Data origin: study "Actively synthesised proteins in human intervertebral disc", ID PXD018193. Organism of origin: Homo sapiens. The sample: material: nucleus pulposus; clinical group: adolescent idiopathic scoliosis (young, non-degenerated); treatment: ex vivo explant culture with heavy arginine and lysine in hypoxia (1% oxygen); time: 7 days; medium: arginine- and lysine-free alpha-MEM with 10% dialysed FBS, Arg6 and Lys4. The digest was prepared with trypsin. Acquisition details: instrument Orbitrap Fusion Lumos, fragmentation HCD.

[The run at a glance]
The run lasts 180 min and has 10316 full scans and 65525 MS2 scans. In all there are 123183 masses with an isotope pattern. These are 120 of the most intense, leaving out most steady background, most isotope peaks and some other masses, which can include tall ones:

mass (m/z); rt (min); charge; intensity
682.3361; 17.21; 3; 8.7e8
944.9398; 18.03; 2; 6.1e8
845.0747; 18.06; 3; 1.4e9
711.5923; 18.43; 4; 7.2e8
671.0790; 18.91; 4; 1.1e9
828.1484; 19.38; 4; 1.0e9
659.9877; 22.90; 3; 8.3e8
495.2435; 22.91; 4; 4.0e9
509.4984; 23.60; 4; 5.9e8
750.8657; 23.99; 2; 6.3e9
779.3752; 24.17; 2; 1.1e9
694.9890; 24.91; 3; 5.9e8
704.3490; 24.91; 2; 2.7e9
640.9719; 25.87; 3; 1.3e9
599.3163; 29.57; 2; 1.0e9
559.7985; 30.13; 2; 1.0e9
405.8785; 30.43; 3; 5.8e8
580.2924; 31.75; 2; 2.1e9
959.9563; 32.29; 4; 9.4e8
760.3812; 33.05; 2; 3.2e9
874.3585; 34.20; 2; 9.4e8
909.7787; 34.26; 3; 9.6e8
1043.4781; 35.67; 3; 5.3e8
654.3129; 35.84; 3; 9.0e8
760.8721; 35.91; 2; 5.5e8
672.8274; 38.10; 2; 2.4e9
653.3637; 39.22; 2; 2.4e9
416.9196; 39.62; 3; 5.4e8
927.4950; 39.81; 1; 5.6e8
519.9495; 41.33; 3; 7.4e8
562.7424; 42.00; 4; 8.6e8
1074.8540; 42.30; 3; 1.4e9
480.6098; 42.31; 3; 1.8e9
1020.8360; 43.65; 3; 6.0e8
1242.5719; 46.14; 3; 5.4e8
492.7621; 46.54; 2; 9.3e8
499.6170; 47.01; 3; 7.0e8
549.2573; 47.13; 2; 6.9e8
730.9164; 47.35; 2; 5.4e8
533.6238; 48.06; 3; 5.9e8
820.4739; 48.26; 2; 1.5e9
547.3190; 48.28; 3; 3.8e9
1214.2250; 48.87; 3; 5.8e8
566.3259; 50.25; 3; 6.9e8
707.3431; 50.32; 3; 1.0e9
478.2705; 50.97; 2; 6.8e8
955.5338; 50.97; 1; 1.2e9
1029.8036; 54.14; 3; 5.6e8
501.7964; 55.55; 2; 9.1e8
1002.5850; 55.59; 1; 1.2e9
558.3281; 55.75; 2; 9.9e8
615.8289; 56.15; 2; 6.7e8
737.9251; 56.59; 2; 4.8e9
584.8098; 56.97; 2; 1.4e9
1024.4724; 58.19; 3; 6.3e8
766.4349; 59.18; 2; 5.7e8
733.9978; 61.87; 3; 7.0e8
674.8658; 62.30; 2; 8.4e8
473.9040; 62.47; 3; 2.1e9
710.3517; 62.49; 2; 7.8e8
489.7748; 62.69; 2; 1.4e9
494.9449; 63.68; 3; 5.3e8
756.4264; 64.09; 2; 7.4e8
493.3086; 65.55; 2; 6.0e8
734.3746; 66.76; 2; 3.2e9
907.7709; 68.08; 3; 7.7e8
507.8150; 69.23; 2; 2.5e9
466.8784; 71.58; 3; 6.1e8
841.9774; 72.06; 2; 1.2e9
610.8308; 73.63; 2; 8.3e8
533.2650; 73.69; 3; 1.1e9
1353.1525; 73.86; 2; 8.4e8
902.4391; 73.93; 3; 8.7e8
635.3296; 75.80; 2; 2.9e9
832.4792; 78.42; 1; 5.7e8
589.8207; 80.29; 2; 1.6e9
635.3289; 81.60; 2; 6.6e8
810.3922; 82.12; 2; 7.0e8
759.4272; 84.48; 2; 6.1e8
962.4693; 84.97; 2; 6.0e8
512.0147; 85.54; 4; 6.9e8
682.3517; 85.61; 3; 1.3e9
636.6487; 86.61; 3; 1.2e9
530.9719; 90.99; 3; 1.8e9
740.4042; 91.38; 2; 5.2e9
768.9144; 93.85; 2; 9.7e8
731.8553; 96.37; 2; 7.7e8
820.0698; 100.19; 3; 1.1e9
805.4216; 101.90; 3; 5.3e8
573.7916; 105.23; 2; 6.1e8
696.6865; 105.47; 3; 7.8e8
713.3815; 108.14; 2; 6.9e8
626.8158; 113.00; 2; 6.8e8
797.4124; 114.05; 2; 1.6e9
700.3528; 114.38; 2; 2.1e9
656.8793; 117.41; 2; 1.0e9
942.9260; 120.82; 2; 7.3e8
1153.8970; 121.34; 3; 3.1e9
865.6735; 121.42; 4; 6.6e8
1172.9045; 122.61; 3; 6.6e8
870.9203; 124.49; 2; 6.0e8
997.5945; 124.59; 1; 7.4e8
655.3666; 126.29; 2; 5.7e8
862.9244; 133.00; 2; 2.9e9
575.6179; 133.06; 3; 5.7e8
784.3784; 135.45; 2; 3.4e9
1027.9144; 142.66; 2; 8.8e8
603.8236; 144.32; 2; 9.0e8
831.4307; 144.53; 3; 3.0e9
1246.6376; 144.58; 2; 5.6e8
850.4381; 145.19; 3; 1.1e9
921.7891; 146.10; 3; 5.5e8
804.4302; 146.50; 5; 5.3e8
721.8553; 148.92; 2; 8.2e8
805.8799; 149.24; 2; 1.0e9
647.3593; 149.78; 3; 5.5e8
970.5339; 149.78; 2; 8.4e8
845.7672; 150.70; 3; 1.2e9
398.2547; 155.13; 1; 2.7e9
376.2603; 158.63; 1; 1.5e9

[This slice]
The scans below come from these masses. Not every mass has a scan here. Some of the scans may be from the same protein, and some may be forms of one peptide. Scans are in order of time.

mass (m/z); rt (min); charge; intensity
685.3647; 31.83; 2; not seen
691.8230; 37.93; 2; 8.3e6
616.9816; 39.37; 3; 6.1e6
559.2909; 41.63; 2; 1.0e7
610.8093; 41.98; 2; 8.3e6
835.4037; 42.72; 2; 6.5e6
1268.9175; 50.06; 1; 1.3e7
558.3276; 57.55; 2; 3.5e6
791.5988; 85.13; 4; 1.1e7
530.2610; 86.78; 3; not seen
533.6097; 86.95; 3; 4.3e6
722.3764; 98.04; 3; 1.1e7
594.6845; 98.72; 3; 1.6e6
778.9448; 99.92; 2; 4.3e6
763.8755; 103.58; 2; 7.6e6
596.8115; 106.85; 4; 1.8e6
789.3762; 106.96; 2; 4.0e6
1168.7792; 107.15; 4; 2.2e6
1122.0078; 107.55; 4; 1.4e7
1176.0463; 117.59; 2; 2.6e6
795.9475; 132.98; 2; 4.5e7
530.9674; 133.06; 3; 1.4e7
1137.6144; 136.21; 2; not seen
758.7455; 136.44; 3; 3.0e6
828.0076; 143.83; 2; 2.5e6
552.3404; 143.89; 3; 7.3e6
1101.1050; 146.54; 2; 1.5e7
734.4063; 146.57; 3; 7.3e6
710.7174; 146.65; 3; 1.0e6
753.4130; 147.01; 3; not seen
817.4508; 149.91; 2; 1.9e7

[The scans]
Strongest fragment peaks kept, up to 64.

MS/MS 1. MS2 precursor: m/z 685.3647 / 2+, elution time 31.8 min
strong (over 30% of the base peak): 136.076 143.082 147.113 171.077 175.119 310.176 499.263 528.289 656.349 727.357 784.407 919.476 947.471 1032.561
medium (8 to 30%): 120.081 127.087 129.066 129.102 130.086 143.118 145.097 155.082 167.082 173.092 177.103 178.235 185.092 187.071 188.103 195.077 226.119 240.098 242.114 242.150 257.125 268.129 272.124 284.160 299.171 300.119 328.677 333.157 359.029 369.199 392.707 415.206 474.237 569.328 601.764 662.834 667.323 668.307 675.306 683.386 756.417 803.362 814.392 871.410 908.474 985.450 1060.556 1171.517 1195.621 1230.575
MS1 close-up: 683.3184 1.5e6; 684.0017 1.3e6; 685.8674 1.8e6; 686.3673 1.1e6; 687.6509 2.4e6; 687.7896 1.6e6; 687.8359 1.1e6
Fragment annotation: none
Putative peptide: unknown

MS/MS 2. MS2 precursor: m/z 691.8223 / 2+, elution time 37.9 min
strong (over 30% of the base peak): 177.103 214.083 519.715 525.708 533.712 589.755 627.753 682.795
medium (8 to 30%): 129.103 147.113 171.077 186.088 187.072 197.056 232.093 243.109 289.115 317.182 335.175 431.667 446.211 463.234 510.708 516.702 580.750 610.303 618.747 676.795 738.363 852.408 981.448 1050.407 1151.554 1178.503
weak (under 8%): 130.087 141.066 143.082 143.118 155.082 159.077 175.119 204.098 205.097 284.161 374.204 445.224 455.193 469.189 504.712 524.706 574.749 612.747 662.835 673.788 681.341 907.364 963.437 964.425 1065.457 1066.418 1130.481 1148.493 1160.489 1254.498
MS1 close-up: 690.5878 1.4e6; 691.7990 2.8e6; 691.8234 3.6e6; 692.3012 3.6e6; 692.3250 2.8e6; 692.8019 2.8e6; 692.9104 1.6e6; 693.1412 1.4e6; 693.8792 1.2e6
Fragment annotation: 147.113 y1+ | 335.175 y3+ | 463.234 y4+ | 610.303 y5+ | 681.341 y6+ | 738.363 y7+ | 852.408 y8+ | 981.448 y9+ | 1151.554 y11+ | 232.093 b2+ | 289.115 b3+ | 129.103 y1-H2O+ | 130.087 y1-NH3+ | 445.224 y4-H2O+ | 446.211 y4-NH3+ | 963.437 y9-H2O+ | 964.425 y9-NH3+ | 214.083 b2-H2O+ | 204.098 a2+ | 243.109 internal NGA
Putative peptide: [Carbamidomethyl]-SSGIENGAFQGMK
Reliability: 0.65
From: Decorin (DCN, P07585), if the peptide is right

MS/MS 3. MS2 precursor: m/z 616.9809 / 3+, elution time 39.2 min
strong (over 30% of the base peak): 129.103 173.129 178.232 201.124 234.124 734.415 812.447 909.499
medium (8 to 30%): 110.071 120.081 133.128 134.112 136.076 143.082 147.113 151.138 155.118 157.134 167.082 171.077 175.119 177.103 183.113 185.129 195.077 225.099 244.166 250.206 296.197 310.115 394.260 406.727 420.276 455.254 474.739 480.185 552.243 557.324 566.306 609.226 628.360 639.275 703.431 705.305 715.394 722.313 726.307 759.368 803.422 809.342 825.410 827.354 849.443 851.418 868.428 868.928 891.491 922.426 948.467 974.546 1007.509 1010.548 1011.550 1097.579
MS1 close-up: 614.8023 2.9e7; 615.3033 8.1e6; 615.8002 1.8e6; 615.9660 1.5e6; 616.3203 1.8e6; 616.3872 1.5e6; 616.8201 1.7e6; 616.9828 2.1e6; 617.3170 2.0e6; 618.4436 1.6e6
Fragment annotation: 151.138 y1+ | 250.206 y2+ | 394.260 y4+ | 557.324 y5+ | 628.360 y6+ | 715.394 y7+ | 812.447 y8+ | 406.727 y8++ | 909.499 y9+ | 455.254 y9++ | 1010.548 y10+ | 1097.579 y11+ | 868.428 y17++ | 201.124 b2+ | 133.128 y1-H2O+ | 134.112 y1-NH3+ | 891.491 y9-H2O+ | 759.368 y15-H2O++ | 183.113 b2-H2O+ | 296.197 b3-H2O+ | 922.426 b9-H2O+ | 173.129 a2+ | 225.099 internal HS | 310.115 internal GDH | 110.071 Imm-H | 136.076 Imm-Y | 868.928 y17++ M+1 | 1011.550 y10+ M+1
Putative peptide: LSLEGDHSTPPSAYGSVK[Label:2H(4)]
Reliability: 0.99
From: Annexin A2 (ANXA2, P07355) (or a close relative)

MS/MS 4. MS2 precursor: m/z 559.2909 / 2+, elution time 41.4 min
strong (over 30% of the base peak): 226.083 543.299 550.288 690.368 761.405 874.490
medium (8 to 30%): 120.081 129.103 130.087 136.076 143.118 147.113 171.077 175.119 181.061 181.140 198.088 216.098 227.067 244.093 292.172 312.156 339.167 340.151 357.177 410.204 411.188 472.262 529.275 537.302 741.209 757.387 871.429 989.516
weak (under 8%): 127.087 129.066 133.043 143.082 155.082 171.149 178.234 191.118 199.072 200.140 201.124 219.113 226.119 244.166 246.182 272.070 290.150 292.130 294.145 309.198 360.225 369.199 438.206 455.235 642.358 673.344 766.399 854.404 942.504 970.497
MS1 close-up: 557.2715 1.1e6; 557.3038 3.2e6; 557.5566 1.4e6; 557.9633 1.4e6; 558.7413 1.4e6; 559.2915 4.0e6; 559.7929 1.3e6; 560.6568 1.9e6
Fragment annotation: 181.140 y1+ | 309.198 y2+ | 472.262 y3+ | 543.299 y4+ | 690.368 y5+ | 761.405 y6+ | 874.490 y7+ | 989.516 y8+ | 244.093 b2+ | 357.177 b3+ | 292.172 y2-NH3+ | 455.235 y3-NH3+ | 673.344 y5-NH3+ | 226.083 b2-H2O+ | 227.067 b2-NH3+ | 339.167 b3-H2O+ | 340.151 b3-NH3+ | 410.204 b4-H2O+ | 411.188 b4-NH3+ | 216.098 a2+ | 550.288 p-H2O++ | 191.118 internal AF-CO | 219.113 internal AF | 290.150 internal AFA | 292.130 internal YQ | 120.081 Imm-F | 136.076 Imm-Y
Putative peptide: QDIAFAYQR[Label:13C(6)]
Reliability: 0.99
From: Annexin A2 (ANXA2, P07355)

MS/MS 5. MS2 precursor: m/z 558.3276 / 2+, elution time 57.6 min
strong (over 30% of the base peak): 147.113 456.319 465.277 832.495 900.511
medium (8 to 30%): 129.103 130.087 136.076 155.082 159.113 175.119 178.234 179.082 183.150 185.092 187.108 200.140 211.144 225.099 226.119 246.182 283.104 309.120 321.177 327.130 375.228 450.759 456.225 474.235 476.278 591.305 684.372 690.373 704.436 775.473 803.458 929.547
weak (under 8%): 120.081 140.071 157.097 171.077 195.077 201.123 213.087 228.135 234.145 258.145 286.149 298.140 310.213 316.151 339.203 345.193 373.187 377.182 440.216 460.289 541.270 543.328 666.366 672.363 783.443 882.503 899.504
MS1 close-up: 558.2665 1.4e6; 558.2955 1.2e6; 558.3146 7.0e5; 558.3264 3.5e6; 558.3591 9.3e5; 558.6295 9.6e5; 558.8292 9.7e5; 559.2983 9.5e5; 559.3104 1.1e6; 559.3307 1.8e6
Fragment annotation: 147.113 y1+ | 246.182 y2+ | 456.319 y4+ | 704.436 y6+ | 775.473 y7+ | 832.495 y8+ | 929.547 y9+ | 465.277 y9++ | 187.108 b2+ | 129.103 y1-H2O+ | 130.087 y1-NH3+ | 159.113 a2+ | 155.082 internal PG | 157.097 internal SP-CO | 183.150 internal PL-CO | 185.092 internal SP | 211.144 internal PL | 226.119 internal PGA | 310.213 internal PLV | 373.187 internal PGAF | 377.182 internal GAFT | 474.235 internal PGAFT | 120.081 Imm-F
Putative peptide: VSPGAFTPLVK
Reliability: 0.99
From: Decorin (DCN, P07585)

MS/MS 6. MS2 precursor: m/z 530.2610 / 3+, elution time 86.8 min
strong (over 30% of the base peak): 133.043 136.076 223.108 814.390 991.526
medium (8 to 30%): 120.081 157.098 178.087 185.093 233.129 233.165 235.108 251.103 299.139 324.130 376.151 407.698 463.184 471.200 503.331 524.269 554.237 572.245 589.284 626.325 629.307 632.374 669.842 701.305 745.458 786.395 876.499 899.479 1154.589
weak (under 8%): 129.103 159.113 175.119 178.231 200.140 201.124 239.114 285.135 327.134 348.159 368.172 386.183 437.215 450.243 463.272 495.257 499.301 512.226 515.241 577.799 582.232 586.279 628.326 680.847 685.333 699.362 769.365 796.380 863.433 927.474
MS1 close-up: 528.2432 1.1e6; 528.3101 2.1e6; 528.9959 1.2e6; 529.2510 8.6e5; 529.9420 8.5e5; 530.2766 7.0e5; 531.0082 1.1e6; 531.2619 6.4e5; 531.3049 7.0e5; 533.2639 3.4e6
Fragment annotation: 503.331 y4+ | 632.374 y5+ | 745.458 y6+ | 876.499 y7+ | 991.526 y8+ | 1154.589 y9+ | 577.799 y9++ | 626.325 y10++ | 669.842 y11++ | 251.103 b2+ | 129.103 y1-H2O+ | 200.140 y3-NH3++ | 223.108 a2+ | 348.159 internal YSP | 376.151 internal PYD | 463.184 internal SPYD | 136.076 Imm-Y
Putative peptide: SYSPYDMLESIRK
Reliability: 0.99
From: Annexin A2 (ANXA2, P07355) (or a close relative)

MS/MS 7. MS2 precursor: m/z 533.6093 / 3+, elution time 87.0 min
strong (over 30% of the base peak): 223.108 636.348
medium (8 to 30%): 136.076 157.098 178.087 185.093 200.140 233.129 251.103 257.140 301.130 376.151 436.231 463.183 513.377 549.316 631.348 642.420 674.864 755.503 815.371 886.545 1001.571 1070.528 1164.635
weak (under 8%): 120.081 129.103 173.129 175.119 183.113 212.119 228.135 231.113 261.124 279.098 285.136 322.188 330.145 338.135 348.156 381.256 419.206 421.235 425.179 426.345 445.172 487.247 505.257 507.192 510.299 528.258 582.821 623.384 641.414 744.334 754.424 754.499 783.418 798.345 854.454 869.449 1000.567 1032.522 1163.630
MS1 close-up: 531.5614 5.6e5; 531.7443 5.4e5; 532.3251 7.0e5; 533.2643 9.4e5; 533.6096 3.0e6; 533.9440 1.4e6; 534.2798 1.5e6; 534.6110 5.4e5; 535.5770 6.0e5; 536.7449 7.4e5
Relative to scan 6, this peptide measures about 10.04 Da heavier. Shared peaks include scan 6's b2+. Moved by the same mass: that scan's y4+ to 513.377, y5+ to 642.420, y6+ to 755.503, y7+ to 886.545, y8+ to 1001.571.
Fragment annotation: 426.345 y3+ | 513.377 y4+ | 642.420 y5+ | 755.503 y6+ | 886.545 y7+ | 1001.571 y8+ | 1164.635 y9+ | 582.821 y9++ | 631.348 y10++ | 421.235 y10+++ | 674.864 y11++ | 251.103 b2+ | 338.135 b3+ | 223.108 a2+ | 157.098 internal SP-CO | 185.093 internal SP | 233.129 internal PY-CO | 261.124 internal PY | 279.098 internal YD | 330.145 internal YSP-H2O | 348.156 internal YSP | 376.151 internal PYD | 463.183 internal SPYD | 507.192 internal PYDM | 136.076 Imm-Y
Putative peptide: SYSPYDMLESIR[Label:13C(6)]K[Label:2H(4)]
Reliability: 0.99
From: Annexin A2 (ANXA2, P07355) (or a close relative)

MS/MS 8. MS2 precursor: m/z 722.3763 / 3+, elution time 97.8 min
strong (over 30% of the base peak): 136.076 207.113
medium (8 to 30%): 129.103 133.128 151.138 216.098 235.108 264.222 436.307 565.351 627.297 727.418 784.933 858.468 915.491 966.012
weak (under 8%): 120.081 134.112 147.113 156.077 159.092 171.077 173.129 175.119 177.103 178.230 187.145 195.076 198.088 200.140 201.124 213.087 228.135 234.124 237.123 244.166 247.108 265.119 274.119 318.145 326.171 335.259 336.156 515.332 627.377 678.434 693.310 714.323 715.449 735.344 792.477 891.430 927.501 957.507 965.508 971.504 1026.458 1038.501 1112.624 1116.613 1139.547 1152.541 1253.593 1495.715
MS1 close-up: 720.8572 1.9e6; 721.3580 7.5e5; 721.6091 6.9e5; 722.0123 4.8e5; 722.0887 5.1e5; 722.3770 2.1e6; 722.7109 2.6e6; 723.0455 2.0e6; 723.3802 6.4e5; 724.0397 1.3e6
Fragment annotation: 151.138 y1+ | 264.222 y2+ | 335.259 y3+ | 436.307 y4+ | 565.351 y5+ | 678.434 y6+ | 792.477 y7+ | 627.377 y11++ | 727.418 y13++ | 784.933 y14++ | 858.468 y15++ | 915.491 y16++ | 966.012 y17++ | 235.108 b2+ | 336.156 b3+ | 133.128 y1-H2O+ | 134.112 y1-NH3+ | 957.507 y17-NH3++ | 318.145 b3-H2O+ | 735.344 b13-H2O++ | 207.113 a2+ | 198.088 internal TN-H2O | 200.140 internal LN-CO | 216.098 internal TN | 228.135 internal LN | 237.123 internal YT-CO | 247.108 internal YT-H2O | 265.119 internal YT | 120.081 Imm-F | 136.076 Imm-Y
Putative peptide: AYTNFDAER[Label:13C(6)]DALNIETAIK[Label:2H(4)]
Reliability: 0.99
From: Annexin A2 (ANXA2, P07355) (or a close relative)

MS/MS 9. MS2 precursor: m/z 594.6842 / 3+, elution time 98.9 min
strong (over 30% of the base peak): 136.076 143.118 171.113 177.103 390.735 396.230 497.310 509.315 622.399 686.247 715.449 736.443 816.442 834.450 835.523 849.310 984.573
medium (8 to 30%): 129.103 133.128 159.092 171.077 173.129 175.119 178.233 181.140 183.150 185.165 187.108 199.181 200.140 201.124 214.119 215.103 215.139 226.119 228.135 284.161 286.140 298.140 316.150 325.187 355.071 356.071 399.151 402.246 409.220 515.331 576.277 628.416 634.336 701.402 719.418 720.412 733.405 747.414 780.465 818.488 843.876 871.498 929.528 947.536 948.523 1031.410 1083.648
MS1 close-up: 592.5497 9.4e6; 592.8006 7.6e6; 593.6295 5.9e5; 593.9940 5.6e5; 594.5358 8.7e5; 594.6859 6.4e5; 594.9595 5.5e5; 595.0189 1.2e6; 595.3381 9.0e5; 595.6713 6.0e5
Fragment annotation: 181.140 y1+ | 396.230 y3+ | 509.315 y4+ | 622.399 y5+ | 736.443 y6+ | 634.336 b6+ | 733.405 b7+ | 834.450 b8+ | 947.536 b9+ | 719.418 y6-NH3+ | 818.488 y7-NH3+ | 816.442 b8-H2O+ | 409.220 b8-NH3++ | 929.528 b9-H2O+
Putative peptide: TK[Label:2H(4)]GVDEVTIVNILTNR[Label:13C(6)]
Reliability: 0.99
From: Annexin A2 (ANXA2, P07355)

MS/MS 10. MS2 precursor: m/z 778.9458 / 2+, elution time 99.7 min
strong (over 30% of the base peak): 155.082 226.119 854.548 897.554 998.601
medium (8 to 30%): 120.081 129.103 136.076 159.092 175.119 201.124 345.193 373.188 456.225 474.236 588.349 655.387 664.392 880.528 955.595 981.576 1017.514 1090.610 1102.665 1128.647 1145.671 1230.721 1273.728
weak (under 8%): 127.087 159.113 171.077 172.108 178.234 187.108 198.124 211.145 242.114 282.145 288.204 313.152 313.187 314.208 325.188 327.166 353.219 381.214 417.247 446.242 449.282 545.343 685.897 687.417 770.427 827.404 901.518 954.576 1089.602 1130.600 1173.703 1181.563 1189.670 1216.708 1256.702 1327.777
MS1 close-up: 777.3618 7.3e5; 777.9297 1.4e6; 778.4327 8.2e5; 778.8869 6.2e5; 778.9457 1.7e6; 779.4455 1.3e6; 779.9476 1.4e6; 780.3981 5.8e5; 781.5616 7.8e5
Compared with scan 5, this peptide measures about 441.24 Da heavier. The peaks in common include that scan's b2+. Shifted by that mass: scan 5's y1+ to 588.349 (y4+ here), y2+ to 687.417 (y5+ here), y4+ to 897.554 (y7+ here), y6+ to 1145.671 (y9+ here), y7+ to 1216.708 (y10+ here).
Fragment annotation: 175.119 y1+ | 417.247 y3+ | 588.349 y4+ | 687.417 y5+ | 897.554 y7+ | 449.282 y7++ | 998.601 y8+ | 1145.671 y9+ | 1216.708 y10+ | 1273.728 y11+ | 685.897 y12++ | 187.108 b2+ | 880.528 y7-NH3+ | 981.576 y8-NH3+ | 1128.647 y9-NH3+ | 1256.702 y11-NH3+ | 159.113 a2+ | 770.427 p-NH3++ | 226.119 internal PGA | 242.114 internal SPG | 313.152 internal SPGA | 373.188 internal PGAF | 474.236 internal PGAFT | 120.081 Imm-F
Putative peptide: VSPGAFTPLVK[Carbamyl]LER
Reliability: 0.85
From: Decorin (DCN, P07585)

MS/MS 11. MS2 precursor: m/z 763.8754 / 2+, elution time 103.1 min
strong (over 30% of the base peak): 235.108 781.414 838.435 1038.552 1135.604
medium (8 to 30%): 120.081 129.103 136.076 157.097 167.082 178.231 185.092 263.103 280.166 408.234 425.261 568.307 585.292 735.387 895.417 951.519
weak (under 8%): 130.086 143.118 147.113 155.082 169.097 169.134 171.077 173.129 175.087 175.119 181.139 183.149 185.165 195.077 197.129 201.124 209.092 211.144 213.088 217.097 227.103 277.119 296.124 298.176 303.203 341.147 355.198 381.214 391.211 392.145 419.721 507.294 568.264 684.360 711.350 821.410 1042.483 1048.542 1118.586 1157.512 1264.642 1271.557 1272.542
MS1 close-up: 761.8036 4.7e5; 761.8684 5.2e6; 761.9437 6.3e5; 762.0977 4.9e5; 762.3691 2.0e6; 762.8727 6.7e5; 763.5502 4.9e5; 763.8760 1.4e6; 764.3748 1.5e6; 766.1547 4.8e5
Fragment annotation: 181.139 y1+ | 425.261 y3+ | 585.292 y4+ | 684.360 y5+ | 781.414 y6+ | 391.211 y6++ | 838.435 y7+ | 419.721 y7++ | 951.519 y8+ | 1038.552 y9+ | 1135.604 y10+ | 568.307 y10++ | 1264.642 y11+ | 263.103 b2+ | 392.145 b3+ | 408.234 y3-NH3+ | 568.264 y4-NH3+ | 821.410 y7-NH3+ | 1118.586 y10-NH3+ | 235.108 a2+ | 155.082 internal GP | 157.097 internal PS-CO | 167.082 internal PS-H2O | 169.134 internal PV-CO | 173.129 internal SL-CO | 185.092 internal PS | 197.129 internal PV | 201.124 internal SL | 209.092 internal EP-H2O | 227.103 internal EP | 277.119 internal FE | 280.166 internal PSL-H2O | 298.176 internal PSL | 355.198 internal PSLG | 120.081 Imm-F
Putative peptide: DFEPSLGPVC[Carbamidomethyl]PFR[Label:13C(6)]
Reliability: 0.99
From: Decorin (DCN, P07585)

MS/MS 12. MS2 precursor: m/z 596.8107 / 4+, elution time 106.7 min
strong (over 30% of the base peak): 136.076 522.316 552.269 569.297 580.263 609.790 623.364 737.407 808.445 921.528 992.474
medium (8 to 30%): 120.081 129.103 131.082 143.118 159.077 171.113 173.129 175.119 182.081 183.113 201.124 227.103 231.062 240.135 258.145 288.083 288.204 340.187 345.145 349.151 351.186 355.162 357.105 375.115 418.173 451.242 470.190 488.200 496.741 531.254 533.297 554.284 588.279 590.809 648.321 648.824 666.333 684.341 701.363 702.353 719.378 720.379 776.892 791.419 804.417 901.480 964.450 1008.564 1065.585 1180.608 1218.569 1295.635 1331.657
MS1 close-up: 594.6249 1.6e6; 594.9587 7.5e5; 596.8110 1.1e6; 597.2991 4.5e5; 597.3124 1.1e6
Fragment annotation: 175.119 y1+ | 288.204 y2+ | 522.316 y4+ | 623.364 y5+ | 737.407 y6+ | 808.445 y7+ | 921.528 y8+ | 1008.564 y9+ | 1065.585 y10+ | 533.297 y10++ | 1180.608 y11+ | 590.809 y11++ | 1295.635 y12+ | 648.321 y12++ | 776.892 y15++ | 554.284 y21++++ | 171.113 b2+ | 719.378 b7+ | 720.379 y6-NH3+ | 791.419 y7-NH3+ | 701.363 b7-H2O+ | 702.353 b7-NH3+ | 901.480 b9-H2O+ | 143.118 a2+ | 131.082 internal SA-CO | 159.077 internal SA | 173.129 internal LS-CO | 183.113 internal LS-H2O | 201.124 internal LS | 231.062 internal DN[Deamidated] | 240.135 internal GLS-H2O | 258.145 internal GLS | 288.083 internal DN[Deamidated]G | 349.151 internal SFN | 375.115 internal DN[Deamidated]GS | 120.081 Imm-F | 648.824 y12++ M+1
Putative peptide: LGLSFNSISAVDN[Deamidated]GSLANTPHLR
Reliability: 0.95
From: Decorin (DCN, P07585)

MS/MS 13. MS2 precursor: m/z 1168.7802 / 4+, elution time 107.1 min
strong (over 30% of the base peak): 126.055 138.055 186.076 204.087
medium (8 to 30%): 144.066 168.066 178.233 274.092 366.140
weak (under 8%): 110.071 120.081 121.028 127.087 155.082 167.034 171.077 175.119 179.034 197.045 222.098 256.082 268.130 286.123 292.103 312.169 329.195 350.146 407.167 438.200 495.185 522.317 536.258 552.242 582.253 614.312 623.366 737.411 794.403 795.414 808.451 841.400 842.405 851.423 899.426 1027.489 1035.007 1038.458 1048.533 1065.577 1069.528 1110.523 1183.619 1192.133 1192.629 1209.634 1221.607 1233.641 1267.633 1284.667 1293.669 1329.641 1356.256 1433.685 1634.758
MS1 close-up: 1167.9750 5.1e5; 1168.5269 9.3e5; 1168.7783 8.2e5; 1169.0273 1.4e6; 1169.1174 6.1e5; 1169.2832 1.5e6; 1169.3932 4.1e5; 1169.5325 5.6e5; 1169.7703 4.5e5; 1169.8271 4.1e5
Fragment annotation: 175.119 y1+ | 522.317 y4+ | 623.366 y5+ | 737.411 y6+ | 808.451 y7+ | 1065.577 y10+ | 1048.533 b21++ | 138.055 HexNAc fragment | 144.066 HexNAc fragment | 168.066 HexNAc-2H2O | 186.076 HexNAc-H2O | 204.087 HexNAc | 274.092 NeuAc-H2O | 292.103 NeuAc | 366.140 HexHexNAc | 1192.133 Y0++ | 1293.669 Y1++ | 110.071 Imm-H | 120.081 Imm-F | 1192.629 Y0++ M+1
Putative peptide: LGLSFNSISAVDNGSLANTPHLR with an N-glycan of about 2288 Da, composition not settled, taking the precursor as the M+1 isotope peak
Reliability: 0.90
From: Decorin (DCN, P07585)

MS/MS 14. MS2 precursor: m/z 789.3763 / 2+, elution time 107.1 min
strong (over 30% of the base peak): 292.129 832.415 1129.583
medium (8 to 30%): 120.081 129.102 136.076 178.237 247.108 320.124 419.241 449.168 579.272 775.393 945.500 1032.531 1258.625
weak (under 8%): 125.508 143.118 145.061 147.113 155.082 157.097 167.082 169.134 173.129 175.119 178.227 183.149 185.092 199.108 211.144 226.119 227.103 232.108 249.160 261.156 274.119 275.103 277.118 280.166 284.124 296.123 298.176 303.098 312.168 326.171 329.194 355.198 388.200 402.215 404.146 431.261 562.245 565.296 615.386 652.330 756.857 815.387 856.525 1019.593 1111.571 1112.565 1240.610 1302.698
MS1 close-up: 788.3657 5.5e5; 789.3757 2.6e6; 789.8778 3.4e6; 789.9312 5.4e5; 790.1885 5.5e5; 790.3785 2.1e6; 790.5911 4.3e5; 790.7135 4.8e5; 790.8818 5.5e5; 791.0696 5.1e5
Fragment annotation: 175.119 y1+ | 419.241 y3+ | 579.272 y4+ | 775.393 y6+ | 388.200 y6++ | 832.415 y7+ | 945.500 y8+ | 1032.531 y9+ | 1129.583 y10+ | 565.296 y10++ | 1258.625 y11+ | 320.124 b2+ | 449.168 b3+ | 402.215 y3-NH3+ | 562.245 y4-NH3+ | 815.387 y7-NH3+ | 1111.571 y10-H2O+ | 1112.565 y10-NH3+ | 1240.610 y11-H2O+ | 145.061 a1+ | 292.129 a2+ | 155.082 internal GP | 157.097 internal PS-CO | 167.082 internal PS-H2O | 185.092 internal PS | 199.108 internal EP-CO | 227.103 internal EP | 277.118 internal FE | 280.166 internal PSL-H2O | 298.176 internal PSL | 355.198 internal PSLG | 120.081 Imm-F
Putative peptide: [Carbamidomethyl]-DFEPSLGPVC[Carbamidomethyl]PFR
Reliability: 0.65
From: Decorin (DCN, P07585), if the peptide is right

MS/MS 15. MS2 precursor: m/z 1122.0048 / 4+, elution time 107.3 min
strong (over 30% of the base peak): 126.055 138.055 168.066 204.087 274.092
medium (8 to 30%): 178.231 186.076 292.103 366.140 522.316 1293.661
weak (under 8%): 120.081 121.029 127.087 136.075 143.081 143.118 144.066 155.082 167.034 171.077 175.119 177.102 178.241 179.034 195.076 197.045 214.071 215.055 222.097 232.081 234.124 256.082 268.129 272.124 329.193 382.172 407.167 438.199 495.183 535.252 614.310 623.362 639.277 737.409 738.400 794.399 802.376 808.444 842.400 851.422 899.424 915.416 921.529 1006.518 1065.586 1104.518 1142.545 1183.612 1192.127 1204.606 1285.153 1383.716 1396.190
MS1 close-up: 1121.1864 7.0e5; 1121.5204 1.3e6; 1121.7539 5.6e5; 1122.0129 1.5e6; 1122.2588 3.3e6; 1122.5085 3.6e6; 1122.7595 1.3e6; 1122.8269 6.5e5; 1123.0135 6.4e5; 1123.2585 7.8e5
Fragment annotation: 175.119 y1+ | 522.316 y4+ | 623.362 y5+ | 737.409 y6+ | 808.444 y7+ | 921.529 y8+ | 1065.586 y10+ | 143.118 a2+ | 138.055 HexNAc fragment | 144.066 HexNAc fragment | 168.066 HexNAc-2H2O | 186.076 HexNAc-H2O | 204.087 HexNAc | 366.140 HexHexNAc | 1192.127 Y0++ | 1293.661 Y1++ | 120.081 Imm-F
Putative peptide: LGLSFNSISAVDNGSLANTPHLR carrying about 2102 Da of N-glycan of unsettled composition
Reliability: 0.90
From: Decorin (DCN, P07585)

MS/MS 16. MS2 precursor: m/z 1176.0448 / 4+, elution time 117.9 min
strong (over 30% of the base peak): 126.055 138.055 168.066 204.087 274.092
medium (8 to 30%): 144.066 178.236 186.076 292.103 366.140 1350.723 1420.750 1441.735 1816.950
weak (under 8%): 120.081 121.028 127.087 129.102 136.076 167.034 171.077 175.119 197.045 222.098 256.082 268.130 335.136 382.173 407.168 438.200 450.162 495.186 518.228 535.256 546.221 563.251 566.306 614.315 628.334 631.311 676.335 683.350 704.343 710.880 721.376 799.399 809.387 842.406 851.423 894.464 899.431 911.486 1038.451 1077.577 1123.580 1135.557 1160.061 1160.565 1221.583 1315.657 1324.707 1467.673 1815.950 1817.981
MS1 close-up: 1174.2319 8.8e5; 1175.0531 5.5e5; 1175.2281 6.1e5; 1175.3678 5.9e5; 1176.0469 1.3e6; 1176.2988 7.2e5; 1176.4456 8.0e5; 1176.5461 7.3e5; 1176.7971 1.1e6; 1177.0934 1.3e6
Fragment annotation: none
Putative peptide: no peptide assigned

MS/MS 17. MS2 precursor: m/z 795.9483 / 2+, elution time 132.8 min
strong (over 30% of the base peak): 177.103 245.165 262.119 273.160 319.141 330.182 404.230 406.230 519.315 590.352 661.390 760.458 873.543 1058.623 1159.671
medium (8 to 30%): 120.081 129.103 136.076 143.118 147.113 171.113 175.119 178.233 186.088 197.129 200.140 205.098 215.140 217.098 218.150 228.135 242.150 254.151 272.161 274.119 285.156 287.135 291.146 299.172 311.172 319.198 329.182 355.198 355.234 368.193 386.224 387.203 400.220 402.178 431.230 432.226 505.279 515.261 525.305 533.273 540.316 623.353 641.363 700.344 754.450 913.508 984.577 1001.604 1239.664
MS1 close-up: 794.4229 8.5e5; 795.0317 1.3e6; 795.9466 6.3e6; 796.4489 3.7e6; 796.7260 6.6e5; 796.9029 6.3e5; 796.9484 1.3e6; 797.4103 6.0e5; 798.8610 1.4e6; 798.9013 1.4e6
Fragment annotation: 147.113 y1+ | 218.150 y2+ | 319.198 y3+ | 406.230 y4+ | 519.315 y5+ | 590.352 y6+ | 661.390 y7+ | 760.458 y8+ | 873.543 y9+ | 1001.604 y10+ | 1058.623 y11+ | 1159.671 y12+ | 205.098 b2+ | 262.119 b3+ | 319.141 b4+ | 432.226 b5+ | 533.273 b6+ | 129.103 y1-H2O+ | 200.140 y2-H2O+ | 984.577 y10-NH3+ | 515.261 b6-H2O+ | 700.344 b8-H2O+ | 177.103 a2+ | 291.146 a4+ | 404.230 a5+ | 505.279 a6+ | 143.118 internal GL-CO | 171.113 internal GL | 186.088 internal GQ | 197.129 internal LT-H2O | 215.140 internal LT | 228.135 internal GGL | 242.150 internal QI | 254.151 internal GLT-H2O | 272.161 internal GLT | 287.135 internal TGQ | 299.172 internal GQI | 329.182 internal GGLT | 355.234 internal IVAA | 400.220 internal LTGQ | 120.081 Imm-F
Putative peptide: GFGGLTGQIVAALSTAK
Reliability: 0.99
From: Proteoglycan 4 (PRG4, Q92954)

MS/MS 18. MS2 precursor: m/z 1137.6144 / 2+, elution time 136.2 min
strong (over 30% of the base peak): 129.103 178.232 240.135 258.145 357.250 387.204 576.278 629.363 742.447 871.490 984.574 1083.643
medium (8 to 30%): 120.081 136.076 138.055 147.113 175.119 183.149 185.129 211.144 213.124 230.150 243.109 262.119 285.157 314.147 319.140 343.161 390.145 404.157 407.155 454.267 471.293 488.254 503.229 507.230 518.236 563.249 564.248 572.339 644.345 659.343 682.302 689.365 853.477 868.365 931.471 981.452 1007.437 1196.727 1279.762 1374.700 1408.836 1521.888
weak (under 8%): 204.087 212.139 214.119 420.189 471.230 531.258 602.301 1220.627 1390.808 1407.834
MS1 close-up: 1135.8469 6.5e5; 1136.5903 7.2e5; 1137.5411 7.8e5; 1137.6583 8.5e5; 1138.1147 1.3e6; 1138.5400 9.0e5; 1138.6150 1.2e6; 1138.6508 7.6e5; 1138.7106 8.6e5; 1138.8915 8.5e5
Fragment annotation: 147.113 y1+ | 357.250 y3+ | 471.293 y4+ | 572.339 y5+ | 629.363 y6+ | 742.447 y7+ | 871.490 y8+ | 984.574 y9+ | 1083.643 y10+ | 1196.727 y11+ | 258.145 b2+ | 576.278 b5+ | 689.365 b6+ | 931.471 b8+ | 454.267 y4-NH3+ | 853.477 y8-H2O+ | 1279.762 y12-CH4SO+ | 240.135 b2-H2O+ | 387.204 b3-H2O+ | 129.103 a1+ | 230.150 a2+ | 183.149 internal PL-CO | 211.144 internal PL | 243.109 internal NQ | 262.119 internal FN | 285.157 internal NGL | 319.140 internal FNG | 390.145 internal NQM[Oxidation] | 420.189 internal TFNG | 488.254 internal QM[Oxidation]IV | 503.229 internal LNQM[Oxidation] | 120.081 Imm-F
Putative peptide: [Carbamidomethyl]-VTFNGLNQM[Oxidation]IVIELGTNPLK
Reliability: 0.75
From: Decorin (DCN, P07585), if the peptide is right

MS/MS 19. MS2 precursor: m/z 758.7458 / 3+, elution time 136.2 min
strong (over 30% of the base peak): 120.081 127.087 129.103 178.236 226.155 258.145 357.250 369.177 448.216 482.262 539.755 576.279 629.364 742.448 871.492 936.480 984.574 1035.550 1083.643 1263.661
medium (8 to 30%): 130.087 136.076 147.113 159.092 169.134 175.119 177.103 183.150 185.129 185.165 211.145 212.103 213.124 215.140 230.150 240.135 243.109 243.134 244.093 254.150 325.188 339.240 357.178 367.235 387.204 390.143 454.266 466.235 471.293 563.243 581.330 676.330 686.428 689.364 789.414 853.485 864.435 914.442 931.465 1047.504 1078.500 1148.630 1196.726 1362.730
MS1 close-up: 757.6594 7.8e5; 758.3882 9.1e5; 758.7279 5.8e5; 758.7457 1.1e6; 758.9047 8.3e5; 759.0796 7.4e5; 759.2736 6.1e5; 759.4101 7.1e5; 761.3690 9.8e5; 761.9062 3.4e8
Fragment annotation: 147.113 y1+ | 357.250 y3+ | 471.293 y4+ | 629.364 y6+ | 742.448 y7+ | 871.492 y8+ | 984.574 y9+ | 1083.643 y10+ | 1196.726 y11+ | 258.145 b2+ | 576.279 b5+ | 689.364 b6+ | 931.465 b8+ | 1078.500 b9+ | 130.087 y1-NH3+ | 339.240 y3-H2O+ | 454.266 y4-NH3+ | 853.485 y8-H2O+ | 240.135 b2-H2O+ | 387.204 b3-H2O+ | 914.442 b8-NH3+ | 129.103 a1+ | 230.150 a2+ | 183.150 internal PL-CO | 211.145 internal PL | 212.103 internal NP | 215.140 internal IE-CO | 243.109 internal NQ | 243.134 internal IE | 325.188 internal NPL | 390.143 internal NQM[Oxidation] | 120.081 Imm-F
Putative peptide: [Carbamidomethyl]-VTFNGLNQM[Oxidation]IVIELGTNPLK
Reliability: 0.55
From: Decorin (DCN, P07585), if the peptide is right

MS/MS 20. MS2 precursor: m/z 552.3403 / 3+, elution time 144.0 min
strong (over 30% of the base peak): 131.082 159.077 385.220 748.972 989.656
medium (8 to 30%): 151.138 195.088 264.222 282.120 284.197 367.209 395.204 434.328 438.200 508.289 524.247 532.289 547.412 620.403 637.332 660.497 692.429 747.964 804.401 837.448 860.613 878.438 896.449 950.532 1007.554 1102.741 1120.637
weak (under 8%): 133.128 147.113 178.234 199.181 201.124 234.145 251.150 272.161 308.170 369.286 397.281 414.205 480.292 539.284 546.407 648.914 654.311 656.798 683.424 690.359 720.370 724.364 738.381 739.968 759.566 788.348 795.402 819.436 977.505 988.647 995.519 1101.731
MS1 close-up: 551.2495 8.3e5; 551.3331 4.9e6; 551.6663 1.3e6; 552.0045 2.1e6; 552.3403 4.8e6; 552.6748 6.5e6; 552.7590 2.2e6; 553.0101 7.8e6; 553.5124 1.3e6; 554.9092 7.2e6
Fragment annotation: 151.138 y1+ | 264.222 y2+ | 434.328 y4+ | 547.412 y5+ | 660.497 y6+ | 759.566 y7+ | 860.613 y8+ | 989.656 y9+ | 1102.741 y10+ | 620.403 y11++ | 648.914 y12++ | 692.429 y13++ | 748.972 y14++ | 159.077 b2+ | 272.161 b3+ | 795.402 b8+ | 896.449 b9+ | 995.519 b10+ | 133.128 y1-H2O+ | 683.424 y13-H2O++ | 739.968 y14-H2O++ | 878.438 b9-H2O+ | 977.505 b10-H2O+ | 131.082 a2+ | 195.088 internal GH | 201.124 internal LS | 251.150 internal HL | 282.120 internal SGH | 284.197 internal ILG | 308.170 internal GHL | 395.204 internal LSGH | 397.281 internal ILGL
Putative peptide: SALSGHLETVILGLLK[Label:2H(4)]
Reliability: 0.99
From: Annexin A2 (ANXA2, P07355) (or a close relative)

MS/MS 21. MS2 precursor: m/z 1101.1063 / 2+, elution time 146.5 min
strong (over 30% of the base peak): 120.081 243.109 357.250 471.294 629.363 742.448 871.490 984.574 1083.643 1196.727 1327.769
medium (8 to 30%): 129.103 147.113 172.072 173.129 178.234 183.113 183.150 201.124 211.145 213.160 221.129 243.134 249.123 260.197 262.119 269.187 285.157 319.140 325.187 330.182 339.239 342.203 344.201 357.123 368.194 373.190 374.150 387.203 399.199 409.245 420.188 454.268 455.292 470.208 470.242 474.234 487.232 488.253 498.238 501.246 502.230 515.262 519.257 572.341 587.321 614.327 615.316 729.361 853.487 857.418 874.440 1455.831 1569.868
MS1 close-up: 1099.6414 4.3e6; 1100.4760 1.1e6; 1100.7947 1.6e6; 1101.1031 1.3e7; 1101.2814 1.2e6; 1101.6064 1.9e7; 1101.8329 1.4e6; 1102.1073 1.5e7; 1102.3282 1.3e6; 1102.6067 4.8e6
Fragment annotation: 147.113 y1+ | 260.197 y2+ | 357.250 y3+ | 471.294 y4+ | 572.341 y5+ | 629.363 y6+ | 742.448 y7+ | 871.490 y8+ | 984.574 y9+ | 1083.643 y10+ | 1196.727 y11+ | 1327.769 y12+ | 1455.831 y13+ | 1569.868 y14+ | 201.124 b2+ | 519.257 b5+ | 874.440 b8+ | 129.103 y1-H2O+ | 339.239 y3-H2O+ | 454.268 y4-NH3+ | 853.487 y8-H2O+ | 183.113 b2-H2O+ | 330.182 b3-H2O+ | 501.246 b5-H2O+ | 502.230 b5-NH3+ | 614.327 b6-H2O+ | 615.316 b6-NH3+ | 729.361 b7-NH3+ | 857.418 b8-NH3+ | 173.129 a2+ | 172.072 internal NG | 183.150 internal PL-CO | 211.145 internal PL | 213.160 internal IV | 221.129 internal TF-CO | 243.109 internal NQ | 243.134 internal IE | 249.123 internal TF | 262.119 internal FN | 285.157 internal NGL | 319.140 internal FNG | 325.187 internal NPL | 342.203 internal VIE | 344.201 internal MIV | 373.190 internal QMI | 374.150 internal NQM | 399.199 internal NGLN | 420.188 internal TFNG | 487.232 internal LNQM | 120.081 Imm-F
Putative peptide: VTFNGLNQMIVIELGTNPLK
Reliability: 0.99
From: Decorin (DCN, P07585)

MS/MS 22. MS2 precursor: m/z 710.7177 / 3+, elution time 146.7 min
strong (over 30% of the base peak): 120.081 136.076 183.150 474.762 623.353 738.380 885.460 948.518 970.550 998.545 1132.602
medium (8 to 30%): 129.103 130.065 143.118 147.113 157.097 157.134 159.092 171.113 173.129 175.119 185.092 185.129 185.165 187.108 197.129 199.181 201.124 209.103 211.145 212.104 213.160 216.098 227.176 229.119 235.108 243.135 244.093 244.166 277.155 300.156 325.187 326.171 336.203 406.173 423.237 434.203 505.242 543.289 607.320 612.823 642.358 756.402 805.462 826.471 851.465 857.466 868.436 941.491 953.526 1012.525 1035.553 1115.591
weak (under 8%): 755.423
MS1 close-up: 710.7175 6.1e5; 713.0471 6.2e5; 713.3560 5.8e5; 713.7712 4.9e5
Fragment annotation: 175.119 y1+ | 423.237 y3+ | 623.353 y5+ | 738.380 y6+ | 851.465 y7+ | 948.518 y8+ | 474.762 y8++ | 1035.553 y9+ | 1132.602 y10+ | 543.289 b4+ | 642.358 b5+ | 885.460 b7+ | 998.545 b8+ | 868.436 b7-NH3+ | 857.466 a7+ | 970.550 a8+ | 143.118 internal GI-CO | 157.097 internal PS-CO | 171.113 internal GI | 173.129 internal TV-CO | 183.150 internal IP-CO | 185.092 internal PS | 201.124 internal TV | 211.145 internal IP | 229.119 internal EV | 326.171 internal PID | 120.081 Imm-F | 159.092 Imm-W
Putative peptide: [Carbamyl]-RITEVWGIPSPIDTVFTR
Reliability: 0.75
From: Proteoglycan 4 (PRG4, Q92954), if the peptide is right

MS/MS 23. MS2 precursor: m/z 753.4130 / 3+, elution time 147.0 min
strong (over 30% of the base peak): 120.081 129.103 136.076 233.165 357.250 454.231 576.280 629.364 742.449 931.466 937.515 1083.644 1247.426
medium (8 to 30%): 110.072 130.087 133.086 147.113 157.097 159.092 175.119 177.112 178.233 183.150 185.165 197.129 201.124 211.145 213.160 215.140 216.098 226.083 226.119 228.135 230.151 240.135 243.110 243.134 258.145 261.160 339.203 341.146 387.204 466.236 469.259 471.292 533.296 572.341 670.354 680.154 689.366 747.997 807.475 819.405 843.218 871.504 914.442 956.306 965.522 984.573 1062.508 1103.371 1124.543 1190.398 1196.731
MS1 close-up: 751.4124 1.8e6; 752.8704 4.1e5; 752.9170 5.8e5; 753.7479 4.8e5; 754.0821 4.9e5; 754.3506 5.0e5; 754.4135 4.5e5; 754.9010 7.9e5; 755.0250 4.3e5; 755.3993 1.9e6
Against scan 21, this peptide measures about 57.02 Da heavier. Recurring here: scan 21's y3+, y4+, y5+, y6+, y7+, y9+, y10+ and y11+. Moved by the same mass: that scan's b2+ to 258.145, b5+ to 576.280, b8+ to 931.466.
Fragment annotation: 147.113 y1+ | 357.250 y3+ | 471.292 y4+ | 572.341 y5+ | 629.364 y6+ | 742.449 y7+ | 984.573 y9+ | 1083.644 y10+ | 1196.731 y11+ | 157.097 b1+ | 258.145 b2+ | 576.280 b5+ | 689.366 b6+ | 931.466 b8+ | 1062.508 b9+ | 130.087 y1-NH3+ | 240.135 b2-H2O+ | 387.204 b3-H2O+ | 914.442 b8-NH3+ | 129.103 a1+ | 230.151 a2+ | 183.150 internal PL-CO | 185.165 internal IV-CO | 211.145 internal PL | 213.160 internal IV | 215.140 internal IE-CO | 216.098 internal TN | 228.135 internal LN | 243.110 internal NQ | 243.134 internal IE | 120.081 Imm-F
Putative peptide: [Carbamidomethyl]-VTFNGLNQMIVIELGTNPLK
Reliability: 0.90
From: Decorin (DCN, P07585)

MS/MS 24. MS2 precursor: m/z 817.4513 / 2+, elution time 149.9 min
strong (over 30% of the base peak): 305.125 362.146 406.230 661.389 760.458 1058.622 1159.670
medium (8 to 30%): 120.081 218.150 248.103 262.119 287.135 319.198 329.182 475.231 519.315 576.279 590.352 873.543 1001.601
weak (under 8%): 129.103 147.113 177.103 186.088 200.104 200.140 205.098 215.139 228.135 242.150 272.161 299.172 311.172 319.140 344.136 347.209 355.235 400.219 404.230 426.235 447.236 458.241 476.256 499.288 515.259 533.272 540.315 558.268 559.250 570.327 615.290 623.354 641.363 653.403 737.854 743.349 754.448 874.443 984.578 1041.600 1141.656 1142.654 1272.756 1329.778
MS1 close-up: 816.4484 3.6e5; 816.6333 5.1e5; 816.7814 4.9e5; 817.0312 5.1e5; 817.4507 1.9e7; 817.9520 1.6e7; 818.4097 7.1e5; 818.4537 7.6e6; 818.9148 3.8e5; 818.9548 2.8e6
Against scan 17, the neutral mass is about 43.01 Da heavier. The peaks in common include that scan's y5+, y6+, y7+, y8+, y9+, y10+, y11+ and y12+. Shifted by that mass: that scan's b2+ to 248.103, b3+ to 305.125, b4+ to 362.146, b5+ to 475.231, b6+ to 576.279.
Fragment annotation: 147.113 y1+ | 218.150 y2+ | 319.198 y3+ | 406.230 y4+ | 519.315 y5+ | 590.352 y6+ | 661.389 y7+ | 760.458 y8+ | 873.543 y9+ | 1001.601 y10+ | 1058.622 y11+ | 1159.670 y12+ | 1272.756 y13+ | 1329.778 y14+ | 248.103 b2+ | 305.125 b3+ | 362.146 b4+ | 475.231 b5+ | 576.279 b6+ | 874.443 b9+ | 129.103 y1-H2O+ | 200.140 y2-H2O+ | 984.578 y10-NH3+ | 1041.600 y11-NH3+ | 1141.656 y12-H2O+ | 1142.654 y12-NH3+ | 344.136 b4-H2O+ | 558.268 b6-H2O+ | 615.290 b7-H2O+ | 743.349 b8-H2O+ | 447.236 a5+ | 177.103 internal FG-CO | 186.088 internal GQ | 205.098 internal FG | 215.139 internal LT | 228.135 internal GGL | 242.150 internal QI | 262.119 internal FGG | 272.161 internal GLT | 287.135 internal TGQ | 299.172 internal GQI | 329.182 internal GGLT | 355.235 internal IVAA | 400.219 internal LTGQ | 120.081 Imm-F
Putative peptide: [Carbamyl]-GFGGLTGQIVAALSTAK
Reliability: 0.85
From: Proteoglycan 4 (PRG4, Q92954)

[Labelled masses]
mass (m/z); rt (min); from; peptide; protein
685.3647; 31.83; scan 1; unknown; -
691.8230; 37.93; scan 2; [Carbamidomethyl]-SSGIENGAFQGMK (uncertain); DCN, if the peptide is right
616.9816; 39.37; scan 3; LSLEGDHSTPPSAYGSVK[Label:2H(4)]; ANXA2 (or a close relative)
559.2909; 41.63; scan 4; QDIAFAYQR[Label:13C(6)]; ANXA2
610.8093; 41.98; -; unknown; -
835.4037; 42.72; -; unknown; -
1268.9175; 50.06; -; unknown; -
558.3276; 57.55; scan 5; VSPGAFTPLVK; DCN
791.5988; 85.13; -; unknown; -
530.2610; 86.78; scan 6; SYSPYDMLESIRK; ANXA2 (or a close relative)
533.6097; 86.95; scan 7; SYSPYDMLESIR[Label:13C(6)]K[Label:2H(4)]; ANXA2 (or a close relative)
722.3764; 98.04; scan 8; AYTNFDAER[Label:13C(6)]DALNIETAIK[Label:2H(4)]; ANXA2 (or a close relative)
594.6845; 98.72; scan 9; TK[Label:2H(4)]GVDEVTIVNILTNR[Label:13C(6)]; ANXA2
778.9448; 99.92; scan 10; VSPGAFTPLVK[Carbamyl]LER; DCN
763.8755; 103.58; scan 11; DFEPSLGPVC[Carbamidomethyl]PFR[Label:13C(6)]; DCN
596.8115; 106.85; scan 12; LGLSFNSISAVDN[Deamidated]GSLANTPHLR; DCN
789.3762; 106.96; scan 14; [Carbamidomethyl]-DFEPSLGPVC[Carbamidomethyl]PFR (uncertain); DCN, if the peptide is right
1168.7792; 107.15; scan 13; LGLSFNSISAVDNGSLANTPHLR with an N-glycan of about 2288 Da, composition not settled, taking the precursor as the M+1 isotope peak; DCN
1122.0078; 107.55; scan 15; LGLSFNSISAVDNGSLANTPHLR with an N-glycan of about 2102 Da, composition not settled; DCN
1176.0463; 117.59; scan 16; unknown; -
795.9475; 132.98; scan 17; GFGGLTGQIVAALSTAK; PRG4
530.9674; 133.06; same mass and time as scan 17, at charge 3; GFGGLTGQIVAALSTAK; PRG4
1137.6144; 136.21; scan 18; [Carbamidomethyl]-VTFNGLNQM[Oxidation]IVIELGTNPLK (uncertain); DCN, if the peptide is right
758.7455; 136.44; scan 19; [Carbamidomethyl]-VTFNGLNQM[Oxidation]IVIELGTNPLK (uncertain); DCN, if the peptide is right
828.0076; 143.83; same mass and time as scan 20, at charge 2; SALSGHLETVILGLLK[Label:2H(4)]; ANXA2 (or a close relative)
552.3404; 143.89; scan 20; SALSGHLETVILGLLK[Label:2H(4)]; ANXA2 (or a close relative)
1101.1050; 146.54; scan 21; VTFNGLNQMIVIELGTNPLK; DCN
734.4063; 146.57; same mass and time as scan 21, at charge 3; VTFNGLNQMIVIELGTNPLK; DCN
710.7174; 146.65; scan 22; [Carbamyl]-RITEVWGIPSPIDTVFTR (uncertain); PRG4, if the peptide is right
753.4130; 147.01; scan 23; [Carbamidomethyl]-VTFNGLNQMIVIELGTNPLK; DCN
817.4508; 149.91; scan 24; [Carbamyl]-GFGGLTGQIVAALSTAK; PRG4

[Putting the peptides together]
- Scans 3, 4, 6, 7, 8, 9 and 20: 6 peptides of Annexin A2 (ANXA2, P07355). These scans cover residues 11-63, 69-77, 89-104 and 234-246 of its 339 residues. 4 of the peptides could also come from a close relative.
- Scans 5, 10, 11, 12, 13, 15, 21 and 23: 5 peptides of Decorin (DCN, P07585). These scans cover residues 45-57, 120-133, 168-187 and 250-272 of its 359 residues. Scans 2, 14, 18 and 19 may belong here too.